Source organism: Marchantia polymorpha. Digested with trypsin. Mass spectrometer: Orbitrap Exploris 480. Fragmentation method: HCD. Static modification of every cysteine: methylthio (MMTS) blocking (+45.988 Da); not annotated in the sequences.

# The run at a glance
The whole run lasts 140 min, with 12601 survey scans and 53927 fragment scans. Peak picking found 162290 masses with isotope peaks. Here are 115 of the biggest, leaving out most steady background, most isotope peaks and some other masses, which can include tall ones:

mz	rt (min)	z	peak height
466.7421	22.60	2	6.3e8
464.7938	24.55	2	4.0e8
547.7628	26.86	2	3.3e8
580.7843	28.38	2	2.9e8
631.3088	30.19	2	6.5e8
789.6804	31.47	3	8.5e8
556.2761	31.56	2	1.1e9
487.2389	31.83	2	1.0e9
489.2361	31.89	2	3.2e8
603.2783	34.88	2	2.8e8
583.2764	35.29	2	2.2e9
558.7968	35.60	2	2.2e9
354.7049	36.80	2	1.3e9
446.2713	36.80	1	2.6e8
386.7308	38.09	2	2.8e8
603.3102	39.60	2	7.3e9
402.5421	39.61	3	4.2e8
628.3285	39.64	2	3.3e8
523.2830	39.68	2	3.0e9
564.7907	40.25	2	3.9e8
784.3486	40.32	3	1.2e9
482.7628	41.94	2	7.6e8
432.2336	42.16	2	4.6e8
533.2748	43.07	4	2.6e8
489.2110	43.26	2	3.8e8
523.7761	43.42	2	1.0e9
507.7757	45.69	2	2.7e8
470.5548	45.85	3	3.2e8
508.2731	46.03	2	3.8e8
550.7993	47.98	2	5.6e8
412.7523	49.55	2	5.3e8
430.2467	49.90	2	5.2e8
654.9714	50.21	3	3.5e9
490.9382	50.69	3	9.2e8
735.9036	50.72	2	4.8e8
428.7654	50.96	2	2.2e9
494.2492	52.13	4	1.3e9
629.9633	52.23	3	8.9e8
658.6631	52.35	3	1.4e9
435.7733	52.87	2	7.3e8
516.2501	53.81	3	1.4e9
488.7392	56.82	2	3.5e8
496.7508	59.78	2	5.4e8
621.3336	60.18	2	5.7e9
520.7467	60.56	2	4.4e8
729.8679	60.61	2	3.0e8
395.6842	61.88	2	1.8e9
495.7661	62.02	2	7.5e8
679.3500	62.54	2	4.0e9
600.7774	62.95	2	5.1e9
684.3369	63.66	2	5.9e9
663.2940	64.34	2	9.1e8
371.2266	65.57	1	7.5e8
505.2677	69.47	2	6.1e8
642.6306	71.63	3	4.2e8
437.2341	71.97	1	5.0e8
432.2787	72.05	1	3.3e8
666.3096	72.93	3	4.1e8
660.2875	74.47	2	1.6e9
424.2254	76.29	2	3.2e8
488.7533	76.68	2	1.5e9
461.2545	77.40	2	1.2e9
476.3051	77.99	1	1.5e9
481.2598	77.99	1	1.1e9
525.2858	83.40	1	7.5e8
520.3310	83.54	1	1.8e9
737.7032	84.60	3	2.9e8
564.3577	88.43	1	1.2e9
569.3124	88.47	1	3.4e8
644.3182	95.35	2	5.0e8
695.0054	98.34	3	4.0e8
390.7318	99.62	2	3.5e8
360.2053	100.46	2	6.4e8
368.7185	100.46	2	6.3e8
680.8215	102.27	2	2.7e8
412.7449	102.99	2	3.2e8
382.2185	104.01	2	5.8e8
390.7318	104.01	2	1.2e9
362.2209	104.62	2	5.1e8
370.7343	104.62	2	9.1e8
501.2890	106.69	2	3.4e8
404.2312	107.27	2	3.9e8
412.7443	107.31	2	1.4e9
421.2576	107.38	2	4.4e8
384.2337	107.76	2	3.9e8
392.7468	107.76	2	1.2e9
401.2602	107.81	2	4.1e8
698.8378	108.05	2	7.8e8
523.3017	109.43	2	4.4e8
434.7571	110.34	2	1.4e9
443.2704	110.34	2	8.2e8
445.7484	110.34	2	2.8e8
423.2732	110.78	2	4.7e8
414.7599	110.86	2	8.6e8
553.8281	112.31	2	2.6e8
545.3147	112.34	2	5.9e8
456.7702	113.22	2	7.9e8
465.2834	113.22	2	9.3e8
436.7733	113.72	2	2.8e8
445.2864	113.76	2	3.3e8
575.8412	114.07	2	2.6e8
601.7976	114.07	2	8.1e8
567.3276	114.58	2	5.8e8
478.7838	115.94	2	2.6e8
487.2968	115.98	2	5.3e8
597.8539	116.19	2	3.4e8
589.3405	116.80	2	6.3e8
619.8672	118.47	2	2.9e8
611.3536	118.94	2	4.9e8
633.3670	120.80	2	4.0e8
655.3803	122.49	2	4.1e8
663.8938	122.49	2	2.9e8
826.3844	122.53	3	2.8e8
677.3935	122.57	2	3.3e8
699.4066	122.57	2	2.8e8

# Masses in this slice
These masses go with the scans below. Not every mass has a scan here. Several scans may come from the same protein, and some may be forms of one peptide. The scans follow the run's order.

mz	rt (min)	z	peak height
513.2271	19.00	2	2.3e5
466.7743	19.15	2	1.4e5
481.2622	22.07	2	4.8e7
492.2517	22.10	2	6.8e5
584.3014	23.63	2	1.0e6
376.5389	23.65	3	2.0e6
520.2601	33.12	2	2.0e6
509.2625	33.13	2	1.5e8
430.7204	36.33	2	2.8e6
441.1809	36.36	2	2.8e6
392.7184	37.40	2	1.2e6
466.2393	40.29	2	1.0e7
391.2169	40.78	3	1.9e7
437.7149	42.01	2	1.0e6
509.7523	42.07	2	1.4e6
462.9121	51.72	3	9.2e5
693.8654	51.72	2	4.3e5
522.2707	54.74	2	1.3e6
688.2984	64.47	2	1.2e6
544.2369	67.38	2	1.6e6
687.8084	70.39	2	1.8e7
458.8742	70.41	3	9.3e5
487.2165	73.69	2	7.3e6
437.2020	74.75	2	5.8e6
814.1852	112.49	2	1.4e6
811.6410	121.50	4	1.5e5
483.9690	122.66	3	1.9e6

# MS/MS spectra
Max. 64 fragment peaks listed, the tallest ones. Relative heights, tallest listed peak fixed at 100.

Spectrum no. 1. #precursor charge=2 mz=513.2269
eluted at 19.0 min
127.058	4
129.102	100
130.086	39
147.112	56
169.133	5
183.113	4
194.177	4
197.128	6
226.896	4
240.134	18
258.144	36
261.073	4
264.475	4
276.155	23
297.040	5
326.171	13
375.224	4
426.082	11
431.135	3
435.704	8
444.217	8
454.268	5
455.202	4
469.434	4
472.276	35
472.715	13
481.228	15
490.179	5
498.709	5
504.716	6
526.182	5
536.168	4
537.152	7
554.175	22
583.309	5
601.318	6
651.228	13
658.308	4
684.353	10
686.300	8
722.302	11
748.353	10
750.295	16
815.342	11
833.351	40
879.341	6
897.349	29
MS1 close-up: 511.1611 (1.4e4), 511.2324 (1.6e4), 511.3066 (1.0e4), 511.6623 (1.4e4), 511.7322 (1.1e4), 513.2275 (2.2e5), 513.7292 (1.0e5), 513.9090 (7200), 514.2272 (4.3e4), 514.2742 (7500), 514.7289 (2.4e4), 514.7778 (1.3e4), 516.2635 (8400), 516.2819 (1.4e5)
Annotated peaks: {"147.112": "y1", "276.155": "y2", "375.224": "y3", "472.276": "y4", "601.318": "y5", "748.353": "y6", "897.349": "y7", "554.175": "b4", "651.228": "b5", "750.295": "b6", "879.341": "b7", "129.102": "y1-18", "130.086": "y1-17", "258.144": "y2-18", "454.268": "y4-18", "583.309": "y5-18", "684.353": "y6-64", "833.351": "y7-64", "261.073": "b2-17", "490.179": "b4-64", "536.168": "b4-18", "537.152": "b4-17", "686.300": "b6-64", "815.342": "b7-64", "526.182": "a4", "722.302": "a6", "481.228": "prec-64^2", "504.716": "prec-17^2", "169.133": "internal PV-28", "197.128": "internal PV", "297.040": "internal CM(ox)", "326.171": "internal EPV", "426.082": "internal CM(ox)E"}
ID: KCM(ox)EPVEK
Match probability: 99%
Close rivals: n/a
Protein: Uncharacterized protein (AXG93_3506s1130, A0A176VKF2)

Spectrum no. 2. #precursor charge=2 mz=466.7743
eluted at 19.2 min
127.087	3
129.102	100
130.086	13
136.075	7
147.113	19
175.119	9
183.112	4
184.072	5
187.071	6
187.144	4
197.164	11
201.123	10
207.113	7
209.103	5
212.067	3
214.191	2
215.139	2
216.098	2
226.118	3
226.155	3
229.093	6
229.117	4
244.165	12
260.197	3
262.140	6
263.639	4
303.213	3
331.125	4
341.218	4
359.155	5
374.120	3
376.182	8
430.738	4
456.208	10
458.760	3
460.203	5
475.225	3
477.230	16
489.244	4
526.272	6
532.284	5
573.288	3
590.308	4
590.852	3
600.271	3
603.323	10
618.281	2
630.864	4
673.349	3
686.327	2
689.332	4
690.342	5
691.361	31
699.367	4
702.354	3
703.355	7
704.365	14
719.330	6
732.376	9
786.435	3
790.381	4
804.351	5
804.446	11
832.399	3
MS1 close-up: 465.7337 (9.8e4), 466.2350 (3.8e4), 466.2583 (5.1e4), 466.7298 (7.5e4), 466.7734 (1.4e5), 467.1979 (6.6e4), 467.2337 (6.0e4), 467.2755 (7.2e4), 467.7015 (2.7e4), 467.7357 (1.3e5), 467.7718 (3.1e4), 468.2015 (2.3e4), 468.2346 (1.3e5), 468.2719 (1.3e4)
Annotated peaks: {"147.113": "y1", "262.140": "y2", "376.182": "y3", "477.230": "y4", "590.308": "y5", "691.361": "y6", "804.446": "y7", "786.435": "b7", "129.102": "y1-18", "130.086": "y1-17", "359.155": "y3-17", "460.203": "y4-17", "573.288": "y5-17", "673.349": "y6-18", "214.191": "a2", "331.125": "internal TND"}
ID: KITITNDK
Match probability: 99%
Close rivals: n/a
Protein: Uncharacterized protein (AXG93_3506s1130, A0A176VKF2)

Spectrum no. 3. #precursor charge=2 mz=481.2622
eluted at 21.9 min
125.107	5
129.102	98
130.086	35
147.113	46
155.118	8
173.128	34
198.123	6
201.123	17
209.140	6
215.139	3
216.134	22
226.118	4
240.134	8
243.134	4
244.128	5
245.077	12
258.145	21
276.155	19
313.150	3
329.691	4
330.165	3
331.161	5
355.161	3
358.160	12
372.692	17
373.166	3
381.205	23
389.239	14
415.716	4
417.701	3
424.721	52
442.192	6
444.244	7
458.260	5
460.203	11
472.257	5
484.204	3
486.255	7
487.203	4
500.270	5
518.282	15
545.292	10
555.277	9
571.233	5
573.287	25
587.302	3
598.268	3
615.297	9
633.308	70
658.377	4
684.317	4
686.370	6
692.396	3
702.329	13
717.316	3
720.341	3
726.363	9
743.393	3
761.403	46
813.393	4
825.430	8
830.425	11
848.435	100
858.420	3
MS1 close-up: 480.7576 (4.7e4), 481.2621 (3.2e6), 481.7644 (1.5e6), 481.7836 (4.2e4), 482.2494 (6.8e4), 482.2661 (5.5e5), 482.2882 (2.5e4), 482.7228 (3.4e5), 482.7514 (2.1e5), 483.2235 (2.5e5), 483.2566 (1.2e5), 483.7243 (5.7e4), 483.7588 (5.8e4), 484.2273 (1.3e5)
Annotated peaks: {"147.113": "y1", "276.155": "y2", "389.239": "y3", "518.282": "y4", "633.308": "y5", "761.403": "y6", "381.205": "y6^2", "848.435": "y7", "424.721": "y7^2", "201.123": "b2", "444.244": "b4", "573.287": "b5", "686.370": "b6", "129.102": "y1-18", "130.086": "y1-17", "258.145": "y2-18", "500.270": "y4-18", "615.297": "y5-18", "743.393": "y6-18", "372.692": "y6-17^2", "830.425": "y7-18", "415.716": "y7-18^2", "555.277": "b5-18", "173.128": "a2", "545.292": "a5", "658.377": "a6", "472.257": "prec-18^2", "198.123": "internal SK-18", "215.139": "internal EI-28", "216.134": "internal SK", "243.134": "internal EI", "244.128": "internal KD", "245.077": "internal DE", "313.150": "internal SKD-18", "331.161": "internal SKD", "358.160": "internal DEI", "460.203": "internal SKDE", "486.255": "internal KDEI", "487.203": "internal DEIE"}
ID: LSKDEIEK
Match probability: 99%
Close rivals: n/a
Protein: Uncharacterized protein (AXG93_3506s1130, A0A176VKF2)

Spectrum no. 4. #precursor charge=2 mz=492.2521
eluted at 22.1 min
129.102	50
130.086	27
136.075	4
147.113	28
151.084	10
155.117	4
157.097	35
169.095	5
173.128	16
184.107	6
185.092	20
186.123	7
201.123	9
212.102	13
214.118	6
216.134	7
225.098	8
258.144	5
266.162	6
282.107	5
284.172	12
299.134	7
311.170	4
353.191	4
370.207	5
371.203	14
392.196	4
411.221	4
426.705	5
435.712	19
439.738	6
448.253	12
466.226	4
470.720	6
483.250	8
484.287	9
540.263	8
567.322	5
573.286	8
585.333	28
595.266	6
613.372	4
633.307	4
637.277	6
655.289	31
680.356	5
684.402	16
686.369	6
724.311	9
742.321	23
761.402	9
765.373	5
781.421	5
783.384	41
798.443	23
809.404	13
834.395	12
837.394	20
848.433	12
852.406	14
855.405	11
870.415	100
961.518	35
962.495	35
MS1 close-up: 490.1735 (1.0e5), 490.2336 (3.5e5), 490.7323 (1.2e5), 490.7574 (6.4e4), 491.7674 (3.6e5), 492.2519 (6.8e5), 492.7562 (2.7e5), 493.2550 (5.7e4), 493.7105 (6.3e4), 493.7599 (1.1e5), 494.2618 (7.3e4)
Against scan 3, this peptide measures about 21.98 Da heavier. The peaks in common include that scan's b2, b5, b6 and y1. Shifted by that mass, divided by the ion's charge: scan 3's y3 to 411.221, y4 to 540.263, y5 to 655.289, y6 to 783.384, y6^2 to 392.196.
Annotated peaks: {"147.113": "y1", "411.221": "y3", "540.263": "y4", "655.289": "y5", "783.384": "y6", "392.196": "y6^2", "870.415": "y7", "435.712": "y7^2", "201.123": "b2", "573.286": "b5", "686.369": "b6", "837.394": "b7", "129.102": "y1-18", "130.086": "y1-17", "637.277": "y5-18", "765.373": "y6-18", "852.406": "y7-18", "426.705": "y7-18^2", "173.128": "a2", "809.404": "a7", "483.250": "prec-18^2", "216.134": "internal SK"}
ID: LSKDEIEK and a sodium ion in place of a proton (+21.982 Da), position not fixed by the fragments
Match probability: 90%
Close rivals: n/a
Protein: Uncharacterized protein (AXG93_3506s1130, A0A176VKF2)

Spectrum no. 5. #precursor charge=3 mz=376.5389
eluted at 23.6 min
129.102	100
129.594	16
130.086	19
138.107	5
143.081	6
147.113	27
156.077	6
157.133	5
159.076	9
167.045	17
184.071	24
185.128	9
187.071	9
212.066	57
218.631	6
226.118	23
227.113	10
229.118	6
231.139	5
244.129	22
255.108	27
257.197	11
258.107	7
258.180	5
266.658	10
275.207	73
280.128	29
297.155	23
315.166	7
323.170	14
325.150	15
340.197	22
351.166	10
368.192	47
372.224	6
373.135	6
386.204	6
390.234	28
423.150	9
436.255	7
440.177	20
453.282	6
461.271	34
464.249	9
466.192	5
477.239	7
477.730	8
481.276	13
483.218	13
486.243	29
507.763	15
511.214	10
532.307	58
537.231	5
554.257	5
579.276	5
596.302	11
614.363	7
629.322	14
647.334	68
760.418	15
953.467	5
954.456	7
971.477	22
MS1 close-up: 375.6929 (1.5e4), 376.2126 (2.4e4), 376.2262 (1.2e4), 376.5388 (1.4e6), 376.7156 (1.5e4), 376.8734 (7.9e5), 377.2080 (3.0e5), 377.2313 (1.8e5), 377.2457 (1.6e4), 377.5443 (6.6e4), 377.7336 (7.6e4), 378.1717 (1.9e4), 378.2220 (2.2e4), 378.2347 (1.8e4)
Annotated peaks: {"147.113": "y1", "275.207": "y2", "138.107": "y2^2", "390.234": "y3", "461.271": "y4", "231.139": "y4^2", "532.307": "y5", "266.658": "y5^2", "647.334": "y6", "760.418": "y7", "507.763": "y10^2", "185.128": "b2", "368.192": "b4", "481.276": "b5", "596.302": "b6", "129.102": "y1-18", "130.086": "y1-17", "257.197": "y2-18", "258.180": "y2-17", "129.594": "y2-17^2", "372.224": "y3-18", "629.322": "y6-18", "315.166": "y6-18^2", "351.166": "b4-17", "464.249": "b5-17", "579.276": "b6-17", "157.133": "a2", "340.197": "a4", "453.282": "a5", "143.081": "internal AA", "156.077": "internal S(-h2o)N-28", "159.076": "internal DA-28", "184.071": "internal S(-h2o)N", "187.071": "internal DA", "229.118": "internal LD", "244.129": "internal DK", "255.108": "internal AS(-h2o)N", "258.107": "internal DAA", "297.155": "internal S(-h2o)NL", "373.135": "internal DAAD", "386.204": "internal AADK"}
ID: IAS(-h2o)NLDAADKK
Match probability: 85%
Close rivals: n/a
Protein: Uncharacterized protein (AXG93_3506s1130, A0A176VKF2)

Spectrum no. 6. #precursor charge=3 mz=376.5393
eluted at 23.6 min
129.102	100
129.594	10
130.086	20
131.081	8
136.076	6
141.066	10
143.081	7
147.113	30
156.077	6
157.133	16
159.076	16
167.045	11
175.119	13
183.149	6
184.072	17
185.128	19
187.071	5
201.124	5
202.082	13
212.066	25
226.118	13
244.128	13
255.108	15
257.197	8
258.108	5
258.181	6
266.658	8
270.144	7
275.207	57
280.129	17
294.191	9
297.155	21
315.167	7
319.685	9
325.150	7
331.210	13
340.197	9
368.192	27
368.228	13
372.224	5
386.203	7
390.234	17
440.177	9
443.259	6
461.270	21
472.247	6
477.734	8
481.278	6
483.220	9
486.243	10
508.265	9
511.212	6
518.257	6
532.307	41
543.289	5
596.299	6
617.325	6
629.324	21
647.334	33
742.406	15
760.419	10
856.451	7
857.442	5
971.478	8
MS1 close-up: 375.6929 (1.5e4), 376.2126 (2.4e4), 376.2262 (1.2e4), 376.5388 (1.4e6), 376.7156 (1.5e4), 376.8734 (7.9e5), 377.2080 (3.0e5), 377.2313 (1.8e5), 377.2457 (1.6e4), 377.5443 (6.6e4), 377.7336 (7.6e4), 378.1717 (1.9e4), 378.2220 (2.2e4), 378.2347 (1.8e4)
The same precursor as scan 5 and at about the same time. A modification may sit on another residue here, which would move the fragments between the two sites. Shared peaks include scan 5's b2, b6, y1, y2, y3, y4, y5 and y5^2.
Annotated peaks: {"147.113": "y1", "275.207": "y2", "390.234": "y3", "461.270": "y4", "532.307": "y5", "266.658": "y5^2", "629.324": "y6", "315.167": "y6^2", "742.406": "y7", "856.451": "y8", "472.247": "y9^2", "185.128": "b2", "386.203": "b4", "596.299": "b6", "129.102": "y1-18", "130.086": "y1-17", "257.197": "y2-18", "258.181": "y2-17", "129.594": "y2-17^2", "372.224": "y3-18", "443.259": "y4-18", "368.192": "b4-18", "481.278": "b5-18", "157.133": "a2", "131.081": "internal AS-28", "141.066": "internal AS-18", "143.081": "internal AA", "159.076": "internal AS", "184.072": "internal SN-18", "187.071": "internal AD", "202.082": "internal SN", "244.128": "internal DK", "258.108": "internal AAD", "325.150": "internal NLD(-h2o)"}
ID: IASNLD(-h2o)AADKK
Match probability: 75%
Close rivals: IAS(-h2o)NLDAADKK (prob. 10%)
Localization is not certain.
Protein: Uncharacterized protein (AXG93_3506s1130, A0A176VKF2)

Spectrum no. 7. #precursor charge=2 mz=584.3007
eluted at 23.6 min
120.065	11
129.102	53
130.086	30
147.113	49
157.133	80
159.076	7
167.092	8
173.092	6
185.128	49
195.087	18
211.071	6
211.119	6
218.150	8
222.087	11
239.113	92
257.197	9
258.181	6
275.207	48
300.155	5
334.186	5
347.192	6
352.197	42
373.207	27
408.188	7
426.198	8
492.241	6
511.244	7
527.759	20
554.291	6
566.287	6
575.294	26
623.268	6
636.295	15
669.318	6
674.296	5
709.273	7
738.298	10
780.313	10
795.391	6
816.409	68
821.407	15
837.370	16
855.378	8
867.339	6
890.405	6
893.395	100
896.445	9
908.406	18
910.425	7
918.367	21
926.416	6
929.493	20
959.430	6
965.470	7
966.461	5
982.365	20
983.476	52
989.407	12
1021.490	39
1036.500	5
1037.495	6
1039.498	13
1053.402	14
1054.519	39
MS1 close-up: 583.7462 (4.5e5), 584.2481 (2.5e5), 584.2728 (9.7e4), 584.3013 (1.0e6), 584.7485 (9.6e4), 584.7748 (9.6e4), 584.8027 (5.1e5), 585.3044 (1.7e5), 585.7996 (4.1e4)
Compared with scan 5, the neutral mass is about 39.99 Da heavier. The peaks in common include scan 5's b2, y1 and y2. Moved by the same mass, divided by the ion's charge: that scan's b6 to 636.295, y10^2 to 527.759.
Annotated peaks: {"147.113": "y1", "275.207": "y2", "669.318": "y6", "896.445": "y8", "983.476": "y9", "492.241": "y9^2", "1054.519": "y10", "527.759": "y10^2", "185.128": "b2", "636.295": "b6", "893.395": "b9", "1021.490": "b10", "511.244": "b10^2", "129.102": "y1-18", "130.086": "y1-17", "257.197": "y2-18", "258.181": "y2-17", "373.207": "y3-17", "965.470": "y9-18", "1036.500": "y10-18", "1037.495": "y10-17", "157.133": "a2", "575.294": "prec-18^2", "159.076": "internal AS"}
ID: IASNLDAADKK, carrying a sodium ion in place of a proton (+21.982 Da) at an undetermined site
Match probability: 90%
Close rivals: n/a
Protein: Uncharacterized protein (AXG93_3506s1130, A0A176VKF2)

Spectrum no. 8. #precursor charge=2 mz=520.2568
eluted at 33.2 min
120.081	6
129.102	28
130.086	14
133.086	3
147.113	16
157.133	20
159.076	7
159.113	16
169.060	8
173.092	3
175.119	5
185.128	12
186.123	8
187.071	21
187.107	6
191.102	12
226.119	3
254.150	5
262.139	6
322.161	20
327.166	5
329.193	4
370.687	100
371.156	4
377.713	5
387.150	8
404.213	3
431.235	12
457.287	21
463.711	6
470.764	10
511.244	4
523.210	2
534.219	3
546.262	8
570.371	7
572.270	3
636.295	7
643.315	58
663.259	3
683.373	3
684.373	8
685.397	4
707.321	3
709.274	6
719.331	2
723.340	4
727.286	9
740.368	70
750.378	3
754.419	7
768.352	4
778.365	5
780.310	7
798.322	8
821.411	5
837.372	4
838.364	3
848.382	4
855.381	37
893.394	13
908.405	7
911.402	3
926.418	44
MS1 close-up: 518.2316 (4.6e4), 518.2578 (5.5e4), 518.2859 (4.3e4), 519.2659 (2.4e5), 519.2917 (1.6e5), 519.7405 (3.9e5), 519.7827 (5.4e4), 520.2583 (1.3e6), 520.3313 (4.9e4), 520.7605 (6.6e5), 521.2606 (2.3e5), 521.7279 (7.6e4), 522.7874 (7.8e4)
Relative to scan 7, this peptide measures about 128.09 Da lighter. The peaks in common include that scan's b2, b6, b9 and y1. Shifted by that mass, divided by the ion's charge: scan 7's y8 to 768.352 (y7 here), y9 to 855.381 (y8 here), y10 to 926.418 (y9 here), y10^2 to 463.711 (y9^2 here).
Annotated peaks: {"147.113": "y1", "262.139": "y2", "404.213": "y4", "768.352": "y7", "855.381": "y8", "926.418": "y9", "463.711": "y9^2", "185.128": "b2", "636.295": "b6", "778.365": "b8", "893.394": "b9", "129.102": "y1-18", "130.086": "y1-17", "523.210": "y5-18", "837.372": "y8-18", "908.405": "y9-18", "254.150": "b3-18", "157.133": "a2", "750.378": "a8", "511.244": "prec-18^2"}
ID: IASNLDAADK with a sodium ion in place of a proton (+21.982 Da); the site is not settled
Match probability: 90%
Close rivals: n/a
Protein: Uncharacterized protein (AXG93_3506s1130, A0A176VKF2)

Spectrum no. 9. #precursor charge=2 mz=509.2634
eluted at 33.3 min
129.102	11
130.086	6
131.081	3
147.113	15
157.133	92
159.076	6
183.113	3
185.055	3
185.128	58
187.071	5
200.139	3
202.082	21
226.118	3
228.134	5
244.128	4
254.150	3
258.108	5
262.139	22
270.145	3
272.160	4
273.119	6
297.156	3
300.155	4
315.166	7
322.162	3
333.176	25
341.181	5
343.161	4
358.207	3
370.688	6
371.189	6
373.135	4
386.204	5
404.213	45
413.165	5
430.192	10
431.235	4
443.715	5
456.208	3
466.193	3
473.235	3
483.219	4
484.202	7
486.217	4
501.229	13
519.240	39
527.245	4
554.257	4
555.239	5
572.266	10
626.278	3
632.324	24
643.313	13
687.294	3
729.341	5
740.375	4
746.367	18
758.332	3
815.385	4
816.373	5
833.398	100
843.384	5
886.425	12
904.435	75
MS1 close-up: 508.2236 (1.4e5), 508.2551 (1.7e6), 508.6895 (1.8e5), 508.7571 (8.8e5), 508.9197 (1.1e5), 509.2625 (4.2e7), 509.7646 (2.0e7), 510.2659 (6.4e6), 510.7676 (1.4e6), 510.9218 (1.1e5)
Relative to scan 8, the neutral mass is about 21.99 Da lighter. Recurring here: that scan's b2, y1, y2 and y4. Shifted by that mass: that scan's y7 to 746.367, y8 to 833.398, y9 to 904.435.
Annotated peaks: {"147.113": "y1", "262.139": "y2", "333.176": "y3", "404.213": "y4", "519.240": "y5", "632.324": "y6", "746.367": "y7", "833.398": "y8", "904.435": "y9", "185.128": "b2", "272.160": "b3", "386.204": "b4", "129.102": "y1-18", "130.086": "y1-17", "244.128": "y2-18", "315.166": "y3-18", "501.229": "y5-18", "729.341": "y7-17", "815.385": "y8-18", "816.373": "y8-17", "886.425": "y9-18", "443.715": "y9-18^2", "254.150": "b3-18", "157.133": "a2", "358.207": "a4", "131.081": "internal AS-28", "159.076": "internal AS", "187.071": "internal DA", "200.139": "internal NL-28", "202.082": "internal SN", "228.134": "internal NL", "258.108": "internal DAA", "273.119": "internal ASN", "300.155": "internal LDA", "343.161": "internal NLD", "371.189": "internal LDAA", "373.135": "internal DAAD", "430.192": "internal SNLD"}
ID: IASNLDAADK
Match probability: 99%
Close rivals: n/a
Protein: Uncharacterized protein (AXG93_3506s1130, A0A176VKF2)

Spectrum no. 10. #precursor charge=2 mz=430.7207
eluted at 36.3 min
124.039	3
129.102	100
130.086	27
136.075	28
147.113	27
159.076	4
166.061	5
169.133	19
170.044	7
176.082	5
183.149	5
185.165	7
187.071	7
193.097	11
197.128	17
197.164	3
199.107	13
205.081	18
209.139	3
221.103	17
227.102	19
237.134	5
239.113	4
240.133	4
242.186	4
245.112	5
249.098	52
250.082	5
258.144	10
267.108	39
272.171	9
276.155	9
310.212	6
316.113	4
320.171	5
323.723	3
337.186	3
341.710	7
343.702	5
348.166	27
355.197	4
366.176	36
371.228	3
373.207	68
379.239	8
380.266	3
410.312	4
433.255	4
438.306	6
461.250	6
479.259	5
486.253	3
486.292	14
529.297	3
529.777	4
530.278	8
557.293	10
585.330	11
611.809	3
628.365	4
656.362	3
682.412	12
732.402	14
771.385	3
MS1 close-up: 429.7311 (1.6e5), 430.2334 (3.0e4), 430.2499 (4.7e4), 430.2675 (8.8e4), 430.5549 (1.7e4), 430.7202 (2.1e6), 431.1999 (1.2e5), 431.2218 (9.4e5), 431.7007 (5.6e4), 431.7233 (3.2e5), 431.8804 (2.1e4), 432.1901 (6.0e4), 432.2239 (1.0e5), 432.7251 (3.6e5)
Annotated peaks: {"205.081": "y2", "242.186": "b2", "371.228": "b3", "486.253": "b4", "557.293": "b5", "656.362": "b6", "771.385": "b7", "187.071": "y2-18", "320.171": "b6-17^2", "529.297": "a5", "628.365": "a6"}
ID: KIEDAVDA
Match probability: 75%
Close rivals: n/a
Protein: Uncharacterized protein (AXG93_3506s1130, A0A176VKF2), if the peptide is right

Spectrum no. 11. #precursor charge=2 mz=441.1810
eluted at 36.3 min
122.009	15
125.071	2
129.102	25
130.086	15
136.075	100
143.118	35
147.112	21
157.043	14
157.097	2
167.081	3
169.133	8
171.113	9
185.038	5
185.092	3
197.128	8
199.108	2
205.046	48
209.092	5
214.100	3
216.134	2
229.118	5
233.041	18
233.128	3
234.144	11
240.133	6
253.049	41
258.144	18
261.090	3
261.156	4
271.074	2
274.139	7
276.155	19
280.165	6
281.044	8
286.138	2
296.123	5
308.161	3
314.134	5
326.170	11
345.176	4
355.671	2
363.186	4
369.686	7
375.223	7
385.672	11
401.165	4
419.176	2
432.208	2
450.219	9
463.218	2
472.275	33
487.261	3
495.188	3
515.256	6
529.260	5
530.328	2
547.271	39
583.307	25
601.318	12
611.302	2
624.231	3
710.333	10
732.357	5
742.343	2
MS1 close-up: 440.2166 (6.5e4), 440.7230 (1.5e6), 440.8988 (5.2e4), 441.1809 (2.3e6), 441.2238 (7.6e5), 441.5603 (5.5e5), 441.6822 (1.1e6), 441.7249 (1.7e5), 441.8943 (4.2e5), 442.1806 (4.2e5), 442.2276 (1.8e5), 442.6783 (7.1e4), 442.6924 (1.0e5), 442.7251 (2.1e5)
Relative to scan 1, this peptide measures about 144.09 Da lighter. The peaks in common include that scan's y1, y2, y3, y4 and y5.
Annotated peaks: {"147.112": "y1", "276.155": "y2", "375.223": "y3", "472.275": "y4", "601.318": "y5", "732.357": "y6", "281.044": "b2", "129.102": "y1-18", "130.086": "y1-17", "258.144": "y2-18", "583.307": "y5-18", "122.009": "a1", "253.049": "a2", "308.161": "internal EPV-18", "326.170": "internal EPV"}
ID: CMEPVEK
Match probability: 99%
Close rivals: n/a
Protein: Uncharacterized protein (AXG93_3506s1130, A0A176VKF2)

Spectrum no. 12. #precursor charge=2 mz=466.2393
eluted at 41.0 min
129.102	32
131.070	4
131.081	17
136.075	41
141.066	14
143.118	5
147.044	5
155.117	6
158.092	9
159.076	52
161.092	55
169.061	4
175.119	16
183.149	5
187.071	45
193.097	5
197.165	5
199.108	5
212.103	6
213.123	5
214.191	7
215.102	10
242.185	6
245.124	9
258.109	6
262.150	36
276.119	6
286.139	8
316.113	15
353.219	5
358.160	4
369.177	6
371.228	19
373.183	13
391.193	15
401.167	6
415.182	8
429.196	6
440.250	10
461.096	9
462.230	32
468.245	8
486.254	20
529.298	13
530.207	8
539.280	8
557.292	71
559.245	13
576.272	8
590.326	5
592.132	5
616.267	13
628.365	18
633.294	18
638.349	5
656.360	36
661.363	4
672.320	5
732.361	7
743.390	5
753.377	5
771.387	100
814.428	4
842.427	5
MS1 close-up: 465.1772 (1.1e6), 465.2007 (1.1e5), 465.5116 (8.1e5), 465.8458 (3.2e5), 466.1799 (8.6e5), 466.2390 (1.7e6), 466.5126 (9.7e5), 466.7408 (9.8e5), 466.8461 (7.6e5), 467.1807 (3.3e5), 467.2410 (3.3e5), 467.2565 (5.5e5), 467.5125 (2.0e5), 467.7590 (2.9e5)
Annotated peaks: {"161.092": "y2", "276.119": "y3", "242.185": "b2", "371.228": "b3", "486.254": "b4", "557.292": "b5", "656.360": "b6", "771.387": "b7", "842.427": "b8", "258.109": "y3-18", "353.219": "b3-18", "468.245": "b4-18", "539.280": "b5-18", "638.349": "b6-18", "753.377": "b7-18", "214.191": "a2", "529.298": "a5", "628.365": "a6", "743.390": "a7", "814.428": "a8", "286.139": "internal DAV", "316.113": "internal EDA", "358.160": "internal IED", "401.167": "internal DAVD", "415.182": "internal EDAV", "429.196": "internal IEDA"}
ID: KIEDAVDAA
Match probability: 99%
Close rivals: n/a
Protein: Uncharacterized protein (AXG93_3506s1130, A0A176VKF2)

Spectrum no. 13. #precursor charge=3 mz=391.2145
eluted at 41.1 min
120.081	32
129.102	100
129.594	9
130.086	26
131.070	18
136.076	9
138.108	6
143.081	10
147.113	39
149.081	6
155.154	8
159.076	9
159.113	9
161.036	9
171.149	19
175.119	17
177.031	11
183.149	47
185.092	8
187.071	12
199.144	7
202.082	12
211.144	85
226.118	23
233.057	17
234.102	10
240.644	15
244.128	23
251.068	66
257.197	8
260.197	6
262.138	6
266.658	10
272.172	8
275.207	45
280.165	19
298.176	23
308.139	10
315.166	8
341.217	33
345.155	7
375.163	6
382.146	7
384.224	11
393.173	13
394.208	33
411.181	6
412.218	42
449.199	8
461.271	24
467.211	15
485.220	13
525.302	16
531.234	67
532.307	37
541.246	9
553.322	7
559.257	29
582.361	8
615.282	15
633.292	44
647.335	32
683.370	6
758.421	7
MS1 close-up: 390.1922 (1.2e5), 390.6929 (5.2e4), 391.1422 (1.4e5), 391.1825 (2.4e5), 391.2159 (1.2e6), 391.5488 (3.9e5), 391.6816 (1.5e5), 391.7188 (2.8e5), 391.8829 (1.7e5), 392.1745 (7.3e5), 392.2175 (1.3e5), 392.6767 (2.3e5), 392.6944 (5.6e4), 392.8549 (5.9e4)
Against scan 5, the neutral mass is about 44.03 Da heavier. Shared peaks include scan 5's y1, y2, y2^2, y4, y5, y5^2 and y6. Moved by the same mass: scan 5's b4 to 412.218, b5 to 525.302.
Annotated peaks: {"147.113": "y1", "275.207": "y2", "138.108": "y2^2", "461.271": "y4", "532.307": "y5", "266.658": "y5^2", "647.335": "y6", "211.144": "b2", "298.176": "b3", "412.218": "b4", "525.302": "b5", "129.102": "y1-18", "130.086": "y1-17", "257.197": "y2-18", "129.594": "y2-17^2", "315.166": "y6-18^2", "280.165": "b3-18", "394.208": "b4-18", "183.149": "a2", "384.224": "a4"}
ID: (+26)-IASNLDAADKK
Match probability: 90%
Close rivals: n/a
Protein: Uncharacterized protein (AXG93_3506s1130, A0A176VKF2)

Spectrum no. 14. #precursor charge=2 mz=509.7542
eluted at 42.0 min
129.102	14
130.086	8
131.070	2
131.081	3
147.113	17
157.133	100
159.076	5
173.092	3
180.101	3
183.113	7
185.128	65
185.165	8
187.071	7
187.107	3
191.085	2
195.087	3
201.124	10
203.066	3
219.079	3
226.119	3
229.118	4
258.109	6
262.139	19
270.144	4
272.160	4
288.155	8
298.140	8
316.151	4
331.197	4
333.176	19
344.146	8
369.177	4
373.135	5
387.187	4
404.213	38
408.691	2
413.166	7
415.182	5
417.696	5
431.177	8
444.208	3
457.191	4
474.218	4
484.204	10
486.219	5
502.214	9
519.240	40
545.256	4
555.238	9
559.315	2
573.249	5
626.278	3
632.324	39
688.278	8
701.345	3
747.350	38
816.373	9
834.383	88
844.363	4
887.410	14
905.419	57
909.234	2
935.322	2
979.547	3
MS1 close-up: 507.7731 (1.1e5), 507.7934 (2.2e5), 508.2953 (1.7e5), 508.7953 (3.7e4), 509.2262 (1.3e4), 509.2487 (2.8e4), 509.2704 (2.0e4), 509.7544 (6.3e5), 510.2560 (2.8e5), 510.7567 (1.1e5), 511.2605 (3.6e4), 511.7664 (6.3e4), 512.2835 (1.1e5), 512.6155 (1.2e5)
Relative to scan 9, this peptide measures about 0.98 Da heavier. Shared peaks include that scan's b2, b3, y1, y2, y3, y4, y5 and y6. Shifted by that mass: scan 9's b4 to 387.187, y7 to 747.350, y8 to 834.383, y9 to 905.419.
Annotated peaks: {"147.113": "y1", "262.139": "y2", "333.176": "y3", "404.213": "y4", "519.240": "y5", "632.324": "y6", "747.350": "y7", "834.383": "y8", "417.696": "y8^2", "905.419": "y9", "185.128": "b2", "272.160": "b3", "387.187": "b4", "129.102": "y1-18", "130.086": "y1-17", "316.151": "y3-17", "502.214": "y5-17", "816.373": "y8-18", "408.691": "y8-18^2", "887.410": "y9-18", "444.208": "y9-18^2", "369.177": "b4-18", "157.133": "a2", "131.081": "internal AS-28", "159.076": "internal AS", "187.071": "internal DA", "201.124": "internal N(deam)L-28", "203.066": "internal SN(deam)", "229.118": "internal N(deam)L", "258.109": "internal DAA", "344.146": "internal N(deam)LD", "373.135": "internal DAAD", "415.182": "internal N(deam)LDA", "431.177": "internal SN(deam)LD"}
ID: IASN(deam)LDAADK
Match probability: 99%
Close rivals: n/a
Protein: Uncharacterized protein (AXG93_3506s1130, A0A176VKF2)

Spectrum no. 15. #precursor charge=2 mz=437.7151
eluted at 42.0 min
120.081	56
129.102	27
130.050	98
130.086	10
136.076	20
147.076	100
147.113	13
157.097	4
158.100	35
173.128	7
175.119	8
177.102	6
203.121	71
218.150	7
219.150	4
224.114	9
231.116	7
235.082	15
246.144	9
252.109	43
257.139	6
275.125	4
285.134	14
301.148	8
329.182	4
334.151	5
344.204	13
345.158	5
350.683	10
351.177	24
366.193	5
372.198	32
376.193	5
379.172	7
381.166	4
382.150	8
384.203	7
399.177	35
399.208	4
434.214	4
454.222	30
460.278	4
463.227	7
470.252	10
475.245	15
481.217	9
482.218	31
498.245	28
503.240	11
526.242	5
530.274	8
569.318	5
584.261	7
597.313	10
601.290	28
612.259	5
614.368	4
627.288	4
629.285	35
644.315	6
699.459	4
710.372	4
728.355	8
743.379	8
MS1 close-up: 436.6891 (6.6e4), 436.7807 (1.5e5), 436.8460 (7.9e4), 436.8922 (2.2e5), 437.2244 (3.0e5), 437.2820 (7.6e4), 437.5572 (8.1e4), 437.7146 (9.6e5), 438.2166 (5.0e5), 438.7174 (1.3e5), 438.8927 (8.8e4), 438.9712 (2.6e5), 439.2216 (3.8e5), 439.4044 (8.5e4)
Annotated peaks: {"147.076": "y1", "246.144": "y2", "530.274": "y4", "644.315": "y5", "743.379": "y6", "372.198": "y6^2", "231.116": "b2", "345.158": "b3", "482.218": "b4", "629.285": "b5", "728.355": "b6", "130.050": "y1-17", "627.288": "y5-17", "612.259": "b5-17", "203.121": "a2", "454.222": "a4", "601.290": "a5", "224.114": "internal NH-28", "252.109": "internal NH", "257.139": "internal HF-28", "285.134": "internal HF", "351.177": "internal VNH", "384.203": "internal HFV", "399.177": "internal NHF", "498.245": "internal VNHF", "120.081": "immonium F"}
ID: MVNHFVQ
Match probability: 98%
Close rivals: n/a
Protein: Uncharacterized protein (AXG93_3506s1130, A0A176VKF2)

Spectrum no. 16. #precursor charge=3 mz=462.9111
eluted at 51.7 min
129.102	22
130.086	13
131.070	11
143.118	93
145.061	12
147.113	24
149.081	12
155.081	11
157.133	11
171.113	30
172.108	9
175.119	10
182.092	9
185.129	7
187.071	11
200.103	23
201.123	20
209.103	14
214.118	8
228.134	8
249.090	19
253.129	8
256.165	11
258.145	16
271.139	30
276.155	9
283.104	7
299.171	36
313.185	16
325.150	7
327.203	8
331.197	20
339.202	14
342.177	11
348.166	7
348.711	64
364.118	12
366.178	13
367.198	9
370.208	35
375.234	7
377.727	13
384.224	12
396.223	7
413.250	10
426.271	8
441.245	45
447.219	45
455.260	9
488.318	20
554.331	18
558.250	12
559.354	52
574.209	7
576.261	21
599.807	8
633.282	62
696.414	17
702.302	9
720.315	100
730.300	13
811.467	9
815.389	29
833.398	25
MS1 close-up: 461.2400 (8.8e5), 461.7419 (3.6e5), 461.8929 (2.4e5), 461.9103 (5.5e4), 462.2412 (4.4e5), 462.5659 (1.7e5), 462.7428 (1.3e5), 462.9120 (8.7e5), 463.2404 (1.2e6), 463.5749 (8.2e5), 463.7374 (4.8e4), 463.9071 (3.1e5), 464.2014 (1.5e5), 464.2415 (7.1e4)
Annotated peaks: {"147.113": "y1", "276.155": "y2", "447.219": "y4", "576.261": "y5", "633.282": "y6", "720.315": "y7", "833.398": "y8", "171.113": "b2", "299.171": "b3", "370.208": "b4", "441.245": "b5", "554.331": "b6", "811.467": "b9", "129.102": "y1-18", "130.086": "y1-17", "258.145": "y2-18", "558.250": "y5-18", "702.302": "y7-18", "815.389": "y8-18", "599.807": "y12-18^2", "143.118": "a2", "413.250": "a5", "145.061": "internal SG", "157.133": "internal AI-28", "172.108": "internal QA-28", "185.129": "internal AI", "187.071": "internal GE", "200.103": "internal QA", "201.123": "internal LS", "228.134": "internal VQ", "256.165": "internal AAI", "271.139": "internal QAA", "384.224": "internal QAAI"}
ID: AVQAAILSGEGNEK
Match probability: 99%
Close rivals: n/a
Protein: Uncharacterized protein (AXG93_3506s1130, A0A176VKF2)

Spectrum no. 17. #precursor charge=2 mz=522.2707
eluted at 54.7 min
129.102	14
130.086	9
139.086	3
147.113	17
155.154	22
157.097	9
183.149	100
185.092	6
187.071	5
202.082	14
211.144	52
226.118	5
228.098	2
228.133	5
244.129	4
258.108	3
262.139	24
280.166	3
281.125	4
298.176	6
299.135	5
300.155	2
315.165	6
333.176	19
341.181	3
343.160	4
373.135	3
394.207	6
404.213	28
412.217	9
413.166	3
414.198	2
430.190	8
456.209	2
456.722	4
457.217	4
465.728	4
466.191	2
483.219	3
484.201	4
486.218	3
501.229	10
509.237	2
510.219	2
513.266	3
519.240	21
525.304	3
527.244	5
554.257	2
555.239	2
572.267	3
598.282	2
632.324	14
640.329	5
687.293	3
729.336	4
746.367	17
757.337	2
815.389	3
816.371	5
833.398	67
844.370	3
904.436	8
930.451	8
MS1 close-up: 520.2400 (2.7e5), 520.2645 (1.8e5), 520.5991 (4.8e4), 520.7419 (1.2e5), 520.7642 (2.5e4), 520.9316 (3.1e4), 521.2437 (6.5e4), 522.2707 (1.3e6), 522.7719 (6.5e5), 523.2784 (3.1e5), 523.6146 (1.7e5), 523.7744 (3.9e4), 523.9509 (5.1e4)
Against scan 9, this peptide measures about 26.01 Da heavier. Recurring here: that scan's y2, y3, y4, y5, y6, y7, y8 and y9. Moved by the same mass: that scan's b2 to 211.144, b3 to 298.176, b4 to 412.217.
Annotated peaks: {"147.113": "y1", "262.139": "y2", "333.176": "y3", "404.213": "y4", "519.240": "y5", "632.324": "y6", "746.367": "y7", "833.398": "y8", "904.436": "y9", "211.144": "b2", "298.176": "b3", "412.217": "b4", "525.304": "b5", "640.329": "b6", "129.102": "y1-18", "130.086": "y1-17", "244.129": "y2-18", "315.165": "y3-18", "501.229": "y5-18", "729.336": "y7-17", "815.389": "y8-18", "816.371": "y8-17", "280.166": "b3-18", "394.207": "b4-18", "183.149": "a2", "513.266": "prec-18^2", "187.071": "internal DA", "202.082": "internal SN", "228.133": "internal NL", "258.108": "internal DAA", "300.155": "internal LDA", "343.160": "internal NLD", "373.135": "internal DAAD", "414.198": "internal NLDA", "430.190": "internal SNLD"}
ID: (+26)-IASNLDAADK
Match probability: 70%
Close rivals: n/a
Protein: Uncharacterized protein (AXG93_3506s1130, A0A176VKF2), if the peptide is right

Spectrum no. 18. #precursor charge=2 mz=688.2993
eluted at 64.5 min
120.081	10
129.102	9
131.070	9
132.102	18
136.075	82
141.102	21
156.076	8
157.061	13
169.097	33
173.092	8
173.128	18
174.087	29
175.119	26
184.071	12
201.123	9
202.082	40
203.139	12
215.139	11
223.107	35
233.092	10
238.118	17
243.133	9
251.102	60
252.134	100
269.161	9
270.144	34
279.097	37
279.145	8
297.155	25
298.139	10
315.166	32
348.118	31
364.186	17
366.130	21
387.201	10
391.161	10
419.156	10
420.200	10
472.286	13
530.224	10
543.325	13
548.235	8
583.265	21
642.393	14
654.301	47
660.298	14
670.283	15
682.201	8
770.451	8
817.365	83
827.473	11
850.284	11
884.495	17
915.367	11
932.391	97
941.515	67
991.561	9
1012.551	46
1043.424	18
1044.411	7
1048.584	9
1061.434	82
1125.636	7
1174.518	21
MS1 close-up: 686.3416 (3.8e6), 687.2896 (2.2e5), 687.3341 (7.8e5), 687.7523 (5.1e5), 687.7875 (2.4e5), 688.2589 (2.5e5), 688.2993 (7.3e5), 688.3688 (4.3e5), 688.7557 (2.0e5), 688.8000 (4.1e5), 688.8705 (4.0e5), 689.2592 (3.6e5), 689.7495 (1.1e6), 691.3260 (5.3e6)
Annotated peaks: {"175.119": "y1", "420.200": "y3", "583.265": "y4", "654.301": "y5", "817.365": "y6", "932.391": "y7", "1061.434": "y8", "1174.518": "y9", "202.082": "b2", "315.166": "b3", "915.367": "y7-17", "1043.424": "y8-18", "1044.411": "y8-17", "184.071": "b2-18", "297.155": "b3-18", "298.139": "b3-17", "174.087": "a2", "173.128": "internal SL-28", "201.123": "internal SL", "215.139": "internal LE-28", "243.133": "internal LE", "251.102": "internal N(deam)Y-28", "279.097": "internal N(deam)Y", "136.075": "immonium Y"}
ID: NSLEN(deam)YAYNMR
Match probability: 99%
Close rivals: n/a
Protein: Uncharacterized protein (AXG93_3506s1130, A0A176VKF2)

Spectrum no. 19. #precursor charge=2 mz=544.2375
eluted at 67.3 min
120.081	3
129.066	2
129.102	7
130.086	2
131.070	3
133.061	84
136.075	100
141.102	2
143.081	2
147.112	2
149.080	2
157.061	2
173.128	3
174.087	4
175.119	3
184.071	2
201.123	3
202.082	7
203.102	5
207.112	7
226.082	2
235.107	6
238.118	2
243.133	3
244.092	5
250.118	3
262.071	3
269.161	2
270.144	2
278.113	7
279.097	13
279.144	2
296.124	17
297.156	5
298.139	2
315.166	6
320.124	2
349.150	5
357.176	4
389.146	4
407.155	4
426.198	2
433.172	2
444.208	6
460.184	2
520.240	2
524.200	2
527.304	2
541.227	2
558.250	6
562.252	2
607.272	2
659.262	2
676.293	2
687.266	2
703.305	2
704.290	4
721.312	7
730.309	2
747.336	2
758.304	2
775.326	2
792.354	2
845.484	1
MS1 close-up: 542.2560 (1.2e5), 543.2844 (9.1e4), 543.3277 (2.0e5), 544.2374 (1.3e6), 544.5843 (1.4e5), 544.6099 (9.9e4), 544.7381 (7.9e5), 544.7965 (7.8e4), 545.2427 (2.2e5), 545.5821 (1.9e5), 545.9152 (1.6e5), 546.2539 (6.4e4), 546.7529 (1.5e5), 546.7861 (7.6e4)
Annotated peaks: {"133.061": "y1", "296.124": "y2", "202.082": "b2", "315.166": "b3", "444.208": "b4", "558.250": "b5", "721.312": "b6", "792.354": "b7", "278.113": "y2-18", "279.097": "y2-17", "349.150": "y3-18", "184.071": "b2-18", "297.156": "b3-18", "298.139": "b3-17", "426.198": "b4-18", "541.227": "b5-17", "703.305": "b6-18", "704.290": "b6-17", "775.326": "b7-17", "174.087": "a2", "173.128": "internal SL-28", "201.123": "internal SL", "207.112": "internal YA-28", "226.082": "internal EN-18", "235.107": "internal YA", "243.133": "internal LE", "244.092": "internal EN", "357.176": "internal LEN", "389.146": "internal ENY-18", "407.155": "internal ENY", "520.240": "internal LENY", "136.075": "immonium Y"}
ID: NSLENYAYN
Match probability: 99%
Close rivals: n/a
Protein: Uncharacterized protein (AXG93_3506s1130, A0A176VKF2)

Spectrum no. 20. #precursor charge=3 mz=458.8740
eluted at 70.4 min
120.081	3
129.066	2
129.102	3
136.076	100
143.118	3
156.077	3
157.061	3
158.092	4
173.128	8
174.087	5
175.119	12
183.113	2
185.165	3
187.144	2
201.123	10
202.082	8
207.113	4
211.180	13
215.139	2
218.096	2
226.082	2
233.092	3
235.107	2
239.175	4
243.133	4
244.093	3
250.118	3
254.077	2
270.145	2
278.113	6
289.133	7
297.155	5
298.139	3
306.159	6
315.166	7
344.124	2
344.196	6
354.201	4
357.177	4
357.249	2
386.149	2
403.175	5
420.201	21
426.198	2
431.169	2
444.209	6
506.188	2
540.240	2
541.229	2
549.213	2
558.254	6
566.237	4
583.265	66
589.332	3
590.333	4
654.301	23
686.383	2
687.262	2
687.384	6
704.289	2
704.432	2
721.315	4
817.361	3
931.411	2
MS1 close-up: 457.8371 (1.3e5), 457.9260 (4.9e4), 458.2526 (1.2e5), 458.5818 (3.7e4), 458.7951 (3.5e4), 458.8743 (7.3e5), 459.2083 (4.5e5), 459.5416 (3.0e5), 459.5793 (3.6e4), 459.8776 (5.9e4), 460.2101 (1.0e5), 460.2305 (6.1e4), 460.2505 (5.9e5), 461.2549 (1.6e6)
Relative to scan 18, this peptide measures about 0.98 Da lighter. Shared peaks include scan 18's b2, b3, y1, y3, y4, y5 and y6. Shifted by that mass: that scan's y7 to 931.411.
Annotated peaks: {"175.119": "y1", "306.159": "y2", "420.201": "y3", "583.265": "y4", "654.301": "y5", "817.361": "y6", "931.411": "y7", "202.082": "b2", "315.166": "b3", "444.209": "b4", "558.254": "b5", "721.315": "b6", "158.092": "y1-17", "289.133": "y2-17", "403.175": "y3-17", "566.237": "y4-17", "297.155": "b3-18", "298.139": "b3-17", "426.198": "b4-18", "540.240": "b5-18", "541.229": "b5-17", "704.289": "b6-17", "174.087": "a2", "173.128": "internal SL-28", "183.113": "internal SL-18", "201.123": "internal SL", "207.113": "internal YA-28", "215.139": "internal LE-28", "226.082": "internal EN-18", "235.107": "internal YA", "243.133": "internal LE", "244.093": "internal EN", "250.118": "internal NY-28", "278.113": "internal NY", "357.177": "internal LEN", "136.076": "immonium Y"}
ID: NSLENYAYNMR
Match probability: 99%
Close rivals: n/a
Protein: Uncharacterized protein (AXG93_3506s1130, A0A176VKF2)

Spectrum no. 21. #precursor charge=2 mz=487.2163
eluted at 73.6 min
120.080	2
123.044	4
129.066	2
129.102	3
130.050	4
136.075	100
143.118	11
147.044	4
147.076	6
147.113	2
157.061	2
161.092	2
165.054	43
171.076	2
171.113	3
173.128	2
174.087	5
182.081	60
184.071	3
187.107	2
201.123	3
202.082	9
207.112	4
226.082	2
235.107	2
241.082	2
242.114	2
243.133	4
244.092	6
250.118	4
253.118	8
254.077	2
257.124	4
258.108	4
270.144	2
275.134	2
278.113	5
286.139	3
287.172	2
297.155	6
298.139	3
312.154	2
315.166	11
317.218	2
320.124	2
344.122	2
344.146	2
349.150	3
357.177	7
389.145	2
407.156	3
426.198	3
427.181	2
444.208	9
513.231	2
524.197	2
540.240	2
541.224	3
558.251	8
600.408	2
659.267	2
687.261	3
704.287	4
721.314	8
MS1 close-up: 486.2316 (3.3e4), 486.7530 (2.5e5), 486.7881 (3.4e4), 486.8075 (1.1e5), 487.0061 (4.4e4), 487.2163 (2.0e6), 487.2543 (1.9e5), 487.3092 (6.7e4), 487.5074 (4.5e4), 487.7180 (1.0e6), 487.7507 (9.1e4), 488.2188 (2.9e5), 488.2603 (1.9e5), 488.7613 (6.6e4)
Against scan 19, this peptide measures about 114.04 Da lighter. Shared peaks include that scan's b2, b3, b4, b5 and b6. Moved by the same mass: that scan's y2 to 182.081 (y1 here).
Annotated peaks: {"182.081": "y1", "253.118": "y2", "659.267": "y5", "202.082": "b2", "315.166": "b3", "444.208": "b4", "558.251": "b5", "721.314": "b6", "235.107": "y2-18", "184.071": "b2-18", "297.155": "b3-18", "298.139": "b3-17", "426.198": "b4-18", "427.181": "b4-17", "540.240": "b5-18", "541.224": "b5-17", "704.287": "b6-17", "174.087": "a2", "287.172": "a3", "173.128": "internal SL-28", "201.123": "internal SL", "226.082": "internal EN-18", "243.133": "internal LE", "244.092": "internal EN", "250.118": "internal NY-28", "278.113": "internal NY", "349.150": "internal NYA", "357.177": "internal LEN", "389.145": "internal ENY-18", "407.156": "internal ENY", "136.075": "immonium Y"}
ID: NSLENYAY
Match probability: 99%
Close rivals: n/a
Protein: Uncharacterized protein (AXG93_3506s1130, A0A176VKF2)

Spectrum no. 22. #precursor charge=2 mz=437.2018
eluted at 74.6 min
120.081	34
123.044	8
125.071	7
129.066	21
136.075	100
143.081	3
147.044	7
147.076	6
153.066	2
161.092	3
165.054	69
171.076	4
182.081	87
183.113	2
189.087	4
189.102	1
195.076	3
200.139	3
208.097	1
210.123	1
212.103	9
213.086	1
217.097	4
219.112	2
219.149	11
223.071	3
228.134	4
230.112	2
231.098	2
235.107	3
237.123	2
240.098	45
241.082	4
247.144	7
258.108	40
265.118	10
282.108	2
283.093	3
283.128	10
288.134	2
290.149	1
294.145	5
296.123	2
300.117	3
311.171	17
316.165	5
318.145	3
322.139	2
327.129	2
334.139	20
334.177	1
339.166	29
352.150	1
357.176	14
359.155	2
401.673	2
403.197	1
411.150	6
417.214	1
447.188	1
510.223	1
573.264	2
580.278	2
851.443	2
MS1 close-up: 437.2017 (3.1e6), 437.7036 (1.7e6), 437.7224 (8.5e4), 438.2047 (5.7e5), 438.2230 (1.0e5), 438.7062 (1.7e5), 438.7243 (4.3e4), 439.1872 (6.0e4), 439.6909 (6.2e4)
Annotated peaks: {"182.081": "y1", "283.128": "y2", "258.108": "b2", "357.176": "b3", "265.118": "y2-18", "352.150": "y3-18", "240.098": "b2-18", "241.082": "b2-17", "339.166": "b3-18", "573.264": "b5-18", "230.112": "a2", "161.092": "internal ST-28", "171.076": "internal ST-18", "189.087": "internal ST", "200.139": "internal QV-28", "217.097": "internal FS-18", "219.149": "internal VF-28", "228.134": "internal QV", "235.107": "internal FS", "247.144": "internal VF", "316.165": "internal VFS-18", "334.177": "internal VFS", "120.081": "immonium F", "136.075": "immonium Y"}
ID: EQVFSTY
Match probability: 90%
Close rivals: n/a
Protein: Uncharacterized protein (AXG93_3506s1130, A0A176VKF2)

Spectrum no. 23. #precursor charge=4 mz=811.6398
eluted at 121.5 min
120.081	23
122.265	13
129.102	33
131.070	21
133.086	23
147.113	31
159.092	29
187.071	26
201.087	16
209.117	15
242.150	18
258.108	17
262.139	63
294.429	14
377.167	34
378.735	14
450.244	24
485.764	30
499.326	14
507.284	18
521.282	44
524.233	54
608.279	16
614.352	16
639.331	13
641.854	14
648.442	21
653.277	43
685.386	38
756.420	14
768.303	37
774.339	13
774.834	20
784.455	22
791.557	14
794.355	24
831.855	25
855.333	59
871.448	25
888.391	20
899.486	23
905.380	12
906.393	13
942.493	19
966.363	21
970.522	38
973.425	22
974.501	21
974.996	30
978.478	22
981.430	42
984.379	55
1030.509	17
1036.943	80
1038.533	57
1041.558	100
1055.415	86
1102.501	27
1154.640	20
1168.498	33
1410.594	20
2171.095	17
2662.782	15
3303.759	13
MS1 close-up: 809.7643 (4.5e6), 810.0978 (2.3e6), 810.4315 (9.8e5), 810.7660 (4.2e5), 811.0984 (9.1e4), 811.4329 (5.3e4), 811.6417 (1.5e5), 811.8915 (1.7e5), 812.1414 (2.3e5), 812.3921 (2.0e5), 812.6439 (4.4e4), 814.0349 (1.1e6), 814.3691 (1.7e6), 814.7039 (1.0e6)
Annotated peaks: {"147.113": "y1", "262.139": "y2", "377.167": "y3", "524.233": "y4", "653.277": "y5", "768.303": "y6", "855.333": "y7", "984.379": "y8", "1055.415": "y9", "1168.498": "y10", "1410.594": "y12", "774.339": "y13^2", "831.855": "y14^2", "888.391": "y15^2", "981.430": "y16^2", "129.102": "b2^2", "499.326": "b4", "614.352": "b5", "685.386": "b6", "784.455": "b7", "899.486": "b8", "450.244": "b8^2", "970.522": "b9", "485.764": "b9^2", "1041.558": "b10", "521.282": "b10^2", "1154.640": "b11", "641.854": "b12^2", "974.501": "b17^2", "1038.533": "b18^2", "966.363": "y8-18", "1036.943": "y17-17^2", "187.071": "internal DA", "201.087": "internal AE", "242.150": "internal IQ", "258.108": "internal DAA", "120.081": "immonium F", "159.092": "immonium W", "974.996": "b17^2 isotope"}
ID: KKIEDAVDAAIQWLDHNQLAESDEFDDK
Match probability: 99%
Close rivals: n/a
Protein: Uncharacterized protein (AXG93_3506s1130, A0A176VKF2)

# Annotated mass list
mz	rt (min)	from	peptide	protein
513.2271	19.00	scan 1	KCM(ox)EPVEK	Uncharacterized protein (A0A176VKF2)
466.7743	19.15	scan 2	KITITNDK	Uncharacterized protein (A0A176VKF2)
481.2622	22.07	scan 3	LSKDEIEK	Uncharacterized protein (A0A176VKF2)
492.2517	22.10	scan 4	LSKDEIEK and a sodium ion in place of a proton (+21.982 Da), position not fixed by the fragments	Uncharacterized protein (A0A176VKF2)
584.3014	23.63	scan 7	IASNLDAADKK, carrying a sodium ion in place of a proton (+21.982 Da) at an undetermined site	Uncharacterized protein (A0A176VKF2)
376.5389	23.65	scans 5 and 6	IAS(-h2o)NLDAADKK	Uncharacterized protein (A0A176VKF2)
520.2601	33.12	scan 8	IASNLDAADK and a sodium ion in place of a proton (+21.982 Da), position not fixed by the fragments	Uncharacterized protein (A0A176VKF2)
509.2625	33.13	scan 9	IASNLDAADK	Uncharacterized protein (A0A176VKF2)
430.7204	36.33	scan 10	KIEDAVDA (uncertain)	Uncharacterized protein (A0A176VKF2), if the peptide is right
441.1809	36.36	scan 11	CMEPVEK	Uncharacterized protein (A0A176VKF2)
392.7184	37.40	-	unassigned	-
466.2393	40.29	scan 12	KIEDAVDAA	Uncharacterized protein (A0A176VKF2)
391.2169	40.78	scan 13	(+26)-IASNLDAADKK	Uncharacterized protein (A0A176VKF2)
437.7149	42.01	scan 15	MVNHFVQ	Uncharacterized protein (A0A176VKF2)
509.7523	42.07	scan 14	IASN(deam)LDAADK	Uncharacterized protein (A0A176VKF2)
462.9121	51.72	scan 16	AVQAAILSGEGNEK	Uncharacterized protein (A0A176VKF2)
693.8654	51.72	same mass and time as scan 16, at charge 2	AVQAAILSGEGNEK	Uncharacterized protein (A0A176VKF2)
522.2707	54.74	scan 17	(+26)-IASNLDAADK (uncertain)	Uncharacterized protein (A0A176VKF2), if the peptide is right
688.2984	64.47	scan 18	NSLEN(deam)YAYNMR	Uncharacterized protein (A0A176VKF2)
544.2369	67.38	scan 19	NSLENYAYN	Uncharacterized protein (A0A176VKF2)
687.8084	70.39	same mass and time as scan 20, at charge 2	NSLENYAYNMR	Uncharacterized protein (A0A176VKF2)
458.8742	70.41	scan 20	NSLENYAYNMR	Uncharacterized protein (A0A176VKF2)
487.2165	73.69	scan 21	NSLENYAY	Uncharacterized protein (A0A176VKF2)
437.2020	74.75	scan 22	EQVFSTY	Uncharacterized protein (A0A176VKF2)
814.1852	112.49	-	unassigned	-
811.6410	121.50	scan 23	KKIEDAVDAAIQWLDHNQLAESDEFDDK	Uncharacterized protein (A0A176VKF2)
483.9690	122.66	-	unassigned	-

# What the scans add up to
- Scans 1, 2, 3, 4, 5, 6, 7, 8, 9, 11, 12, 13, 14, 15, 16, 18, 19, 20, 21, 22 and 23: 14 peptides of Uncharacterized protein (AXG93_3506s1130, A0A176VKF2). These scans cover residues 243-249, 318-325, 380-393, 431-437, 506-513, 516-523, 546-556 and 564-601 of its 650 residues. Scans 10 and 17 may belong here too.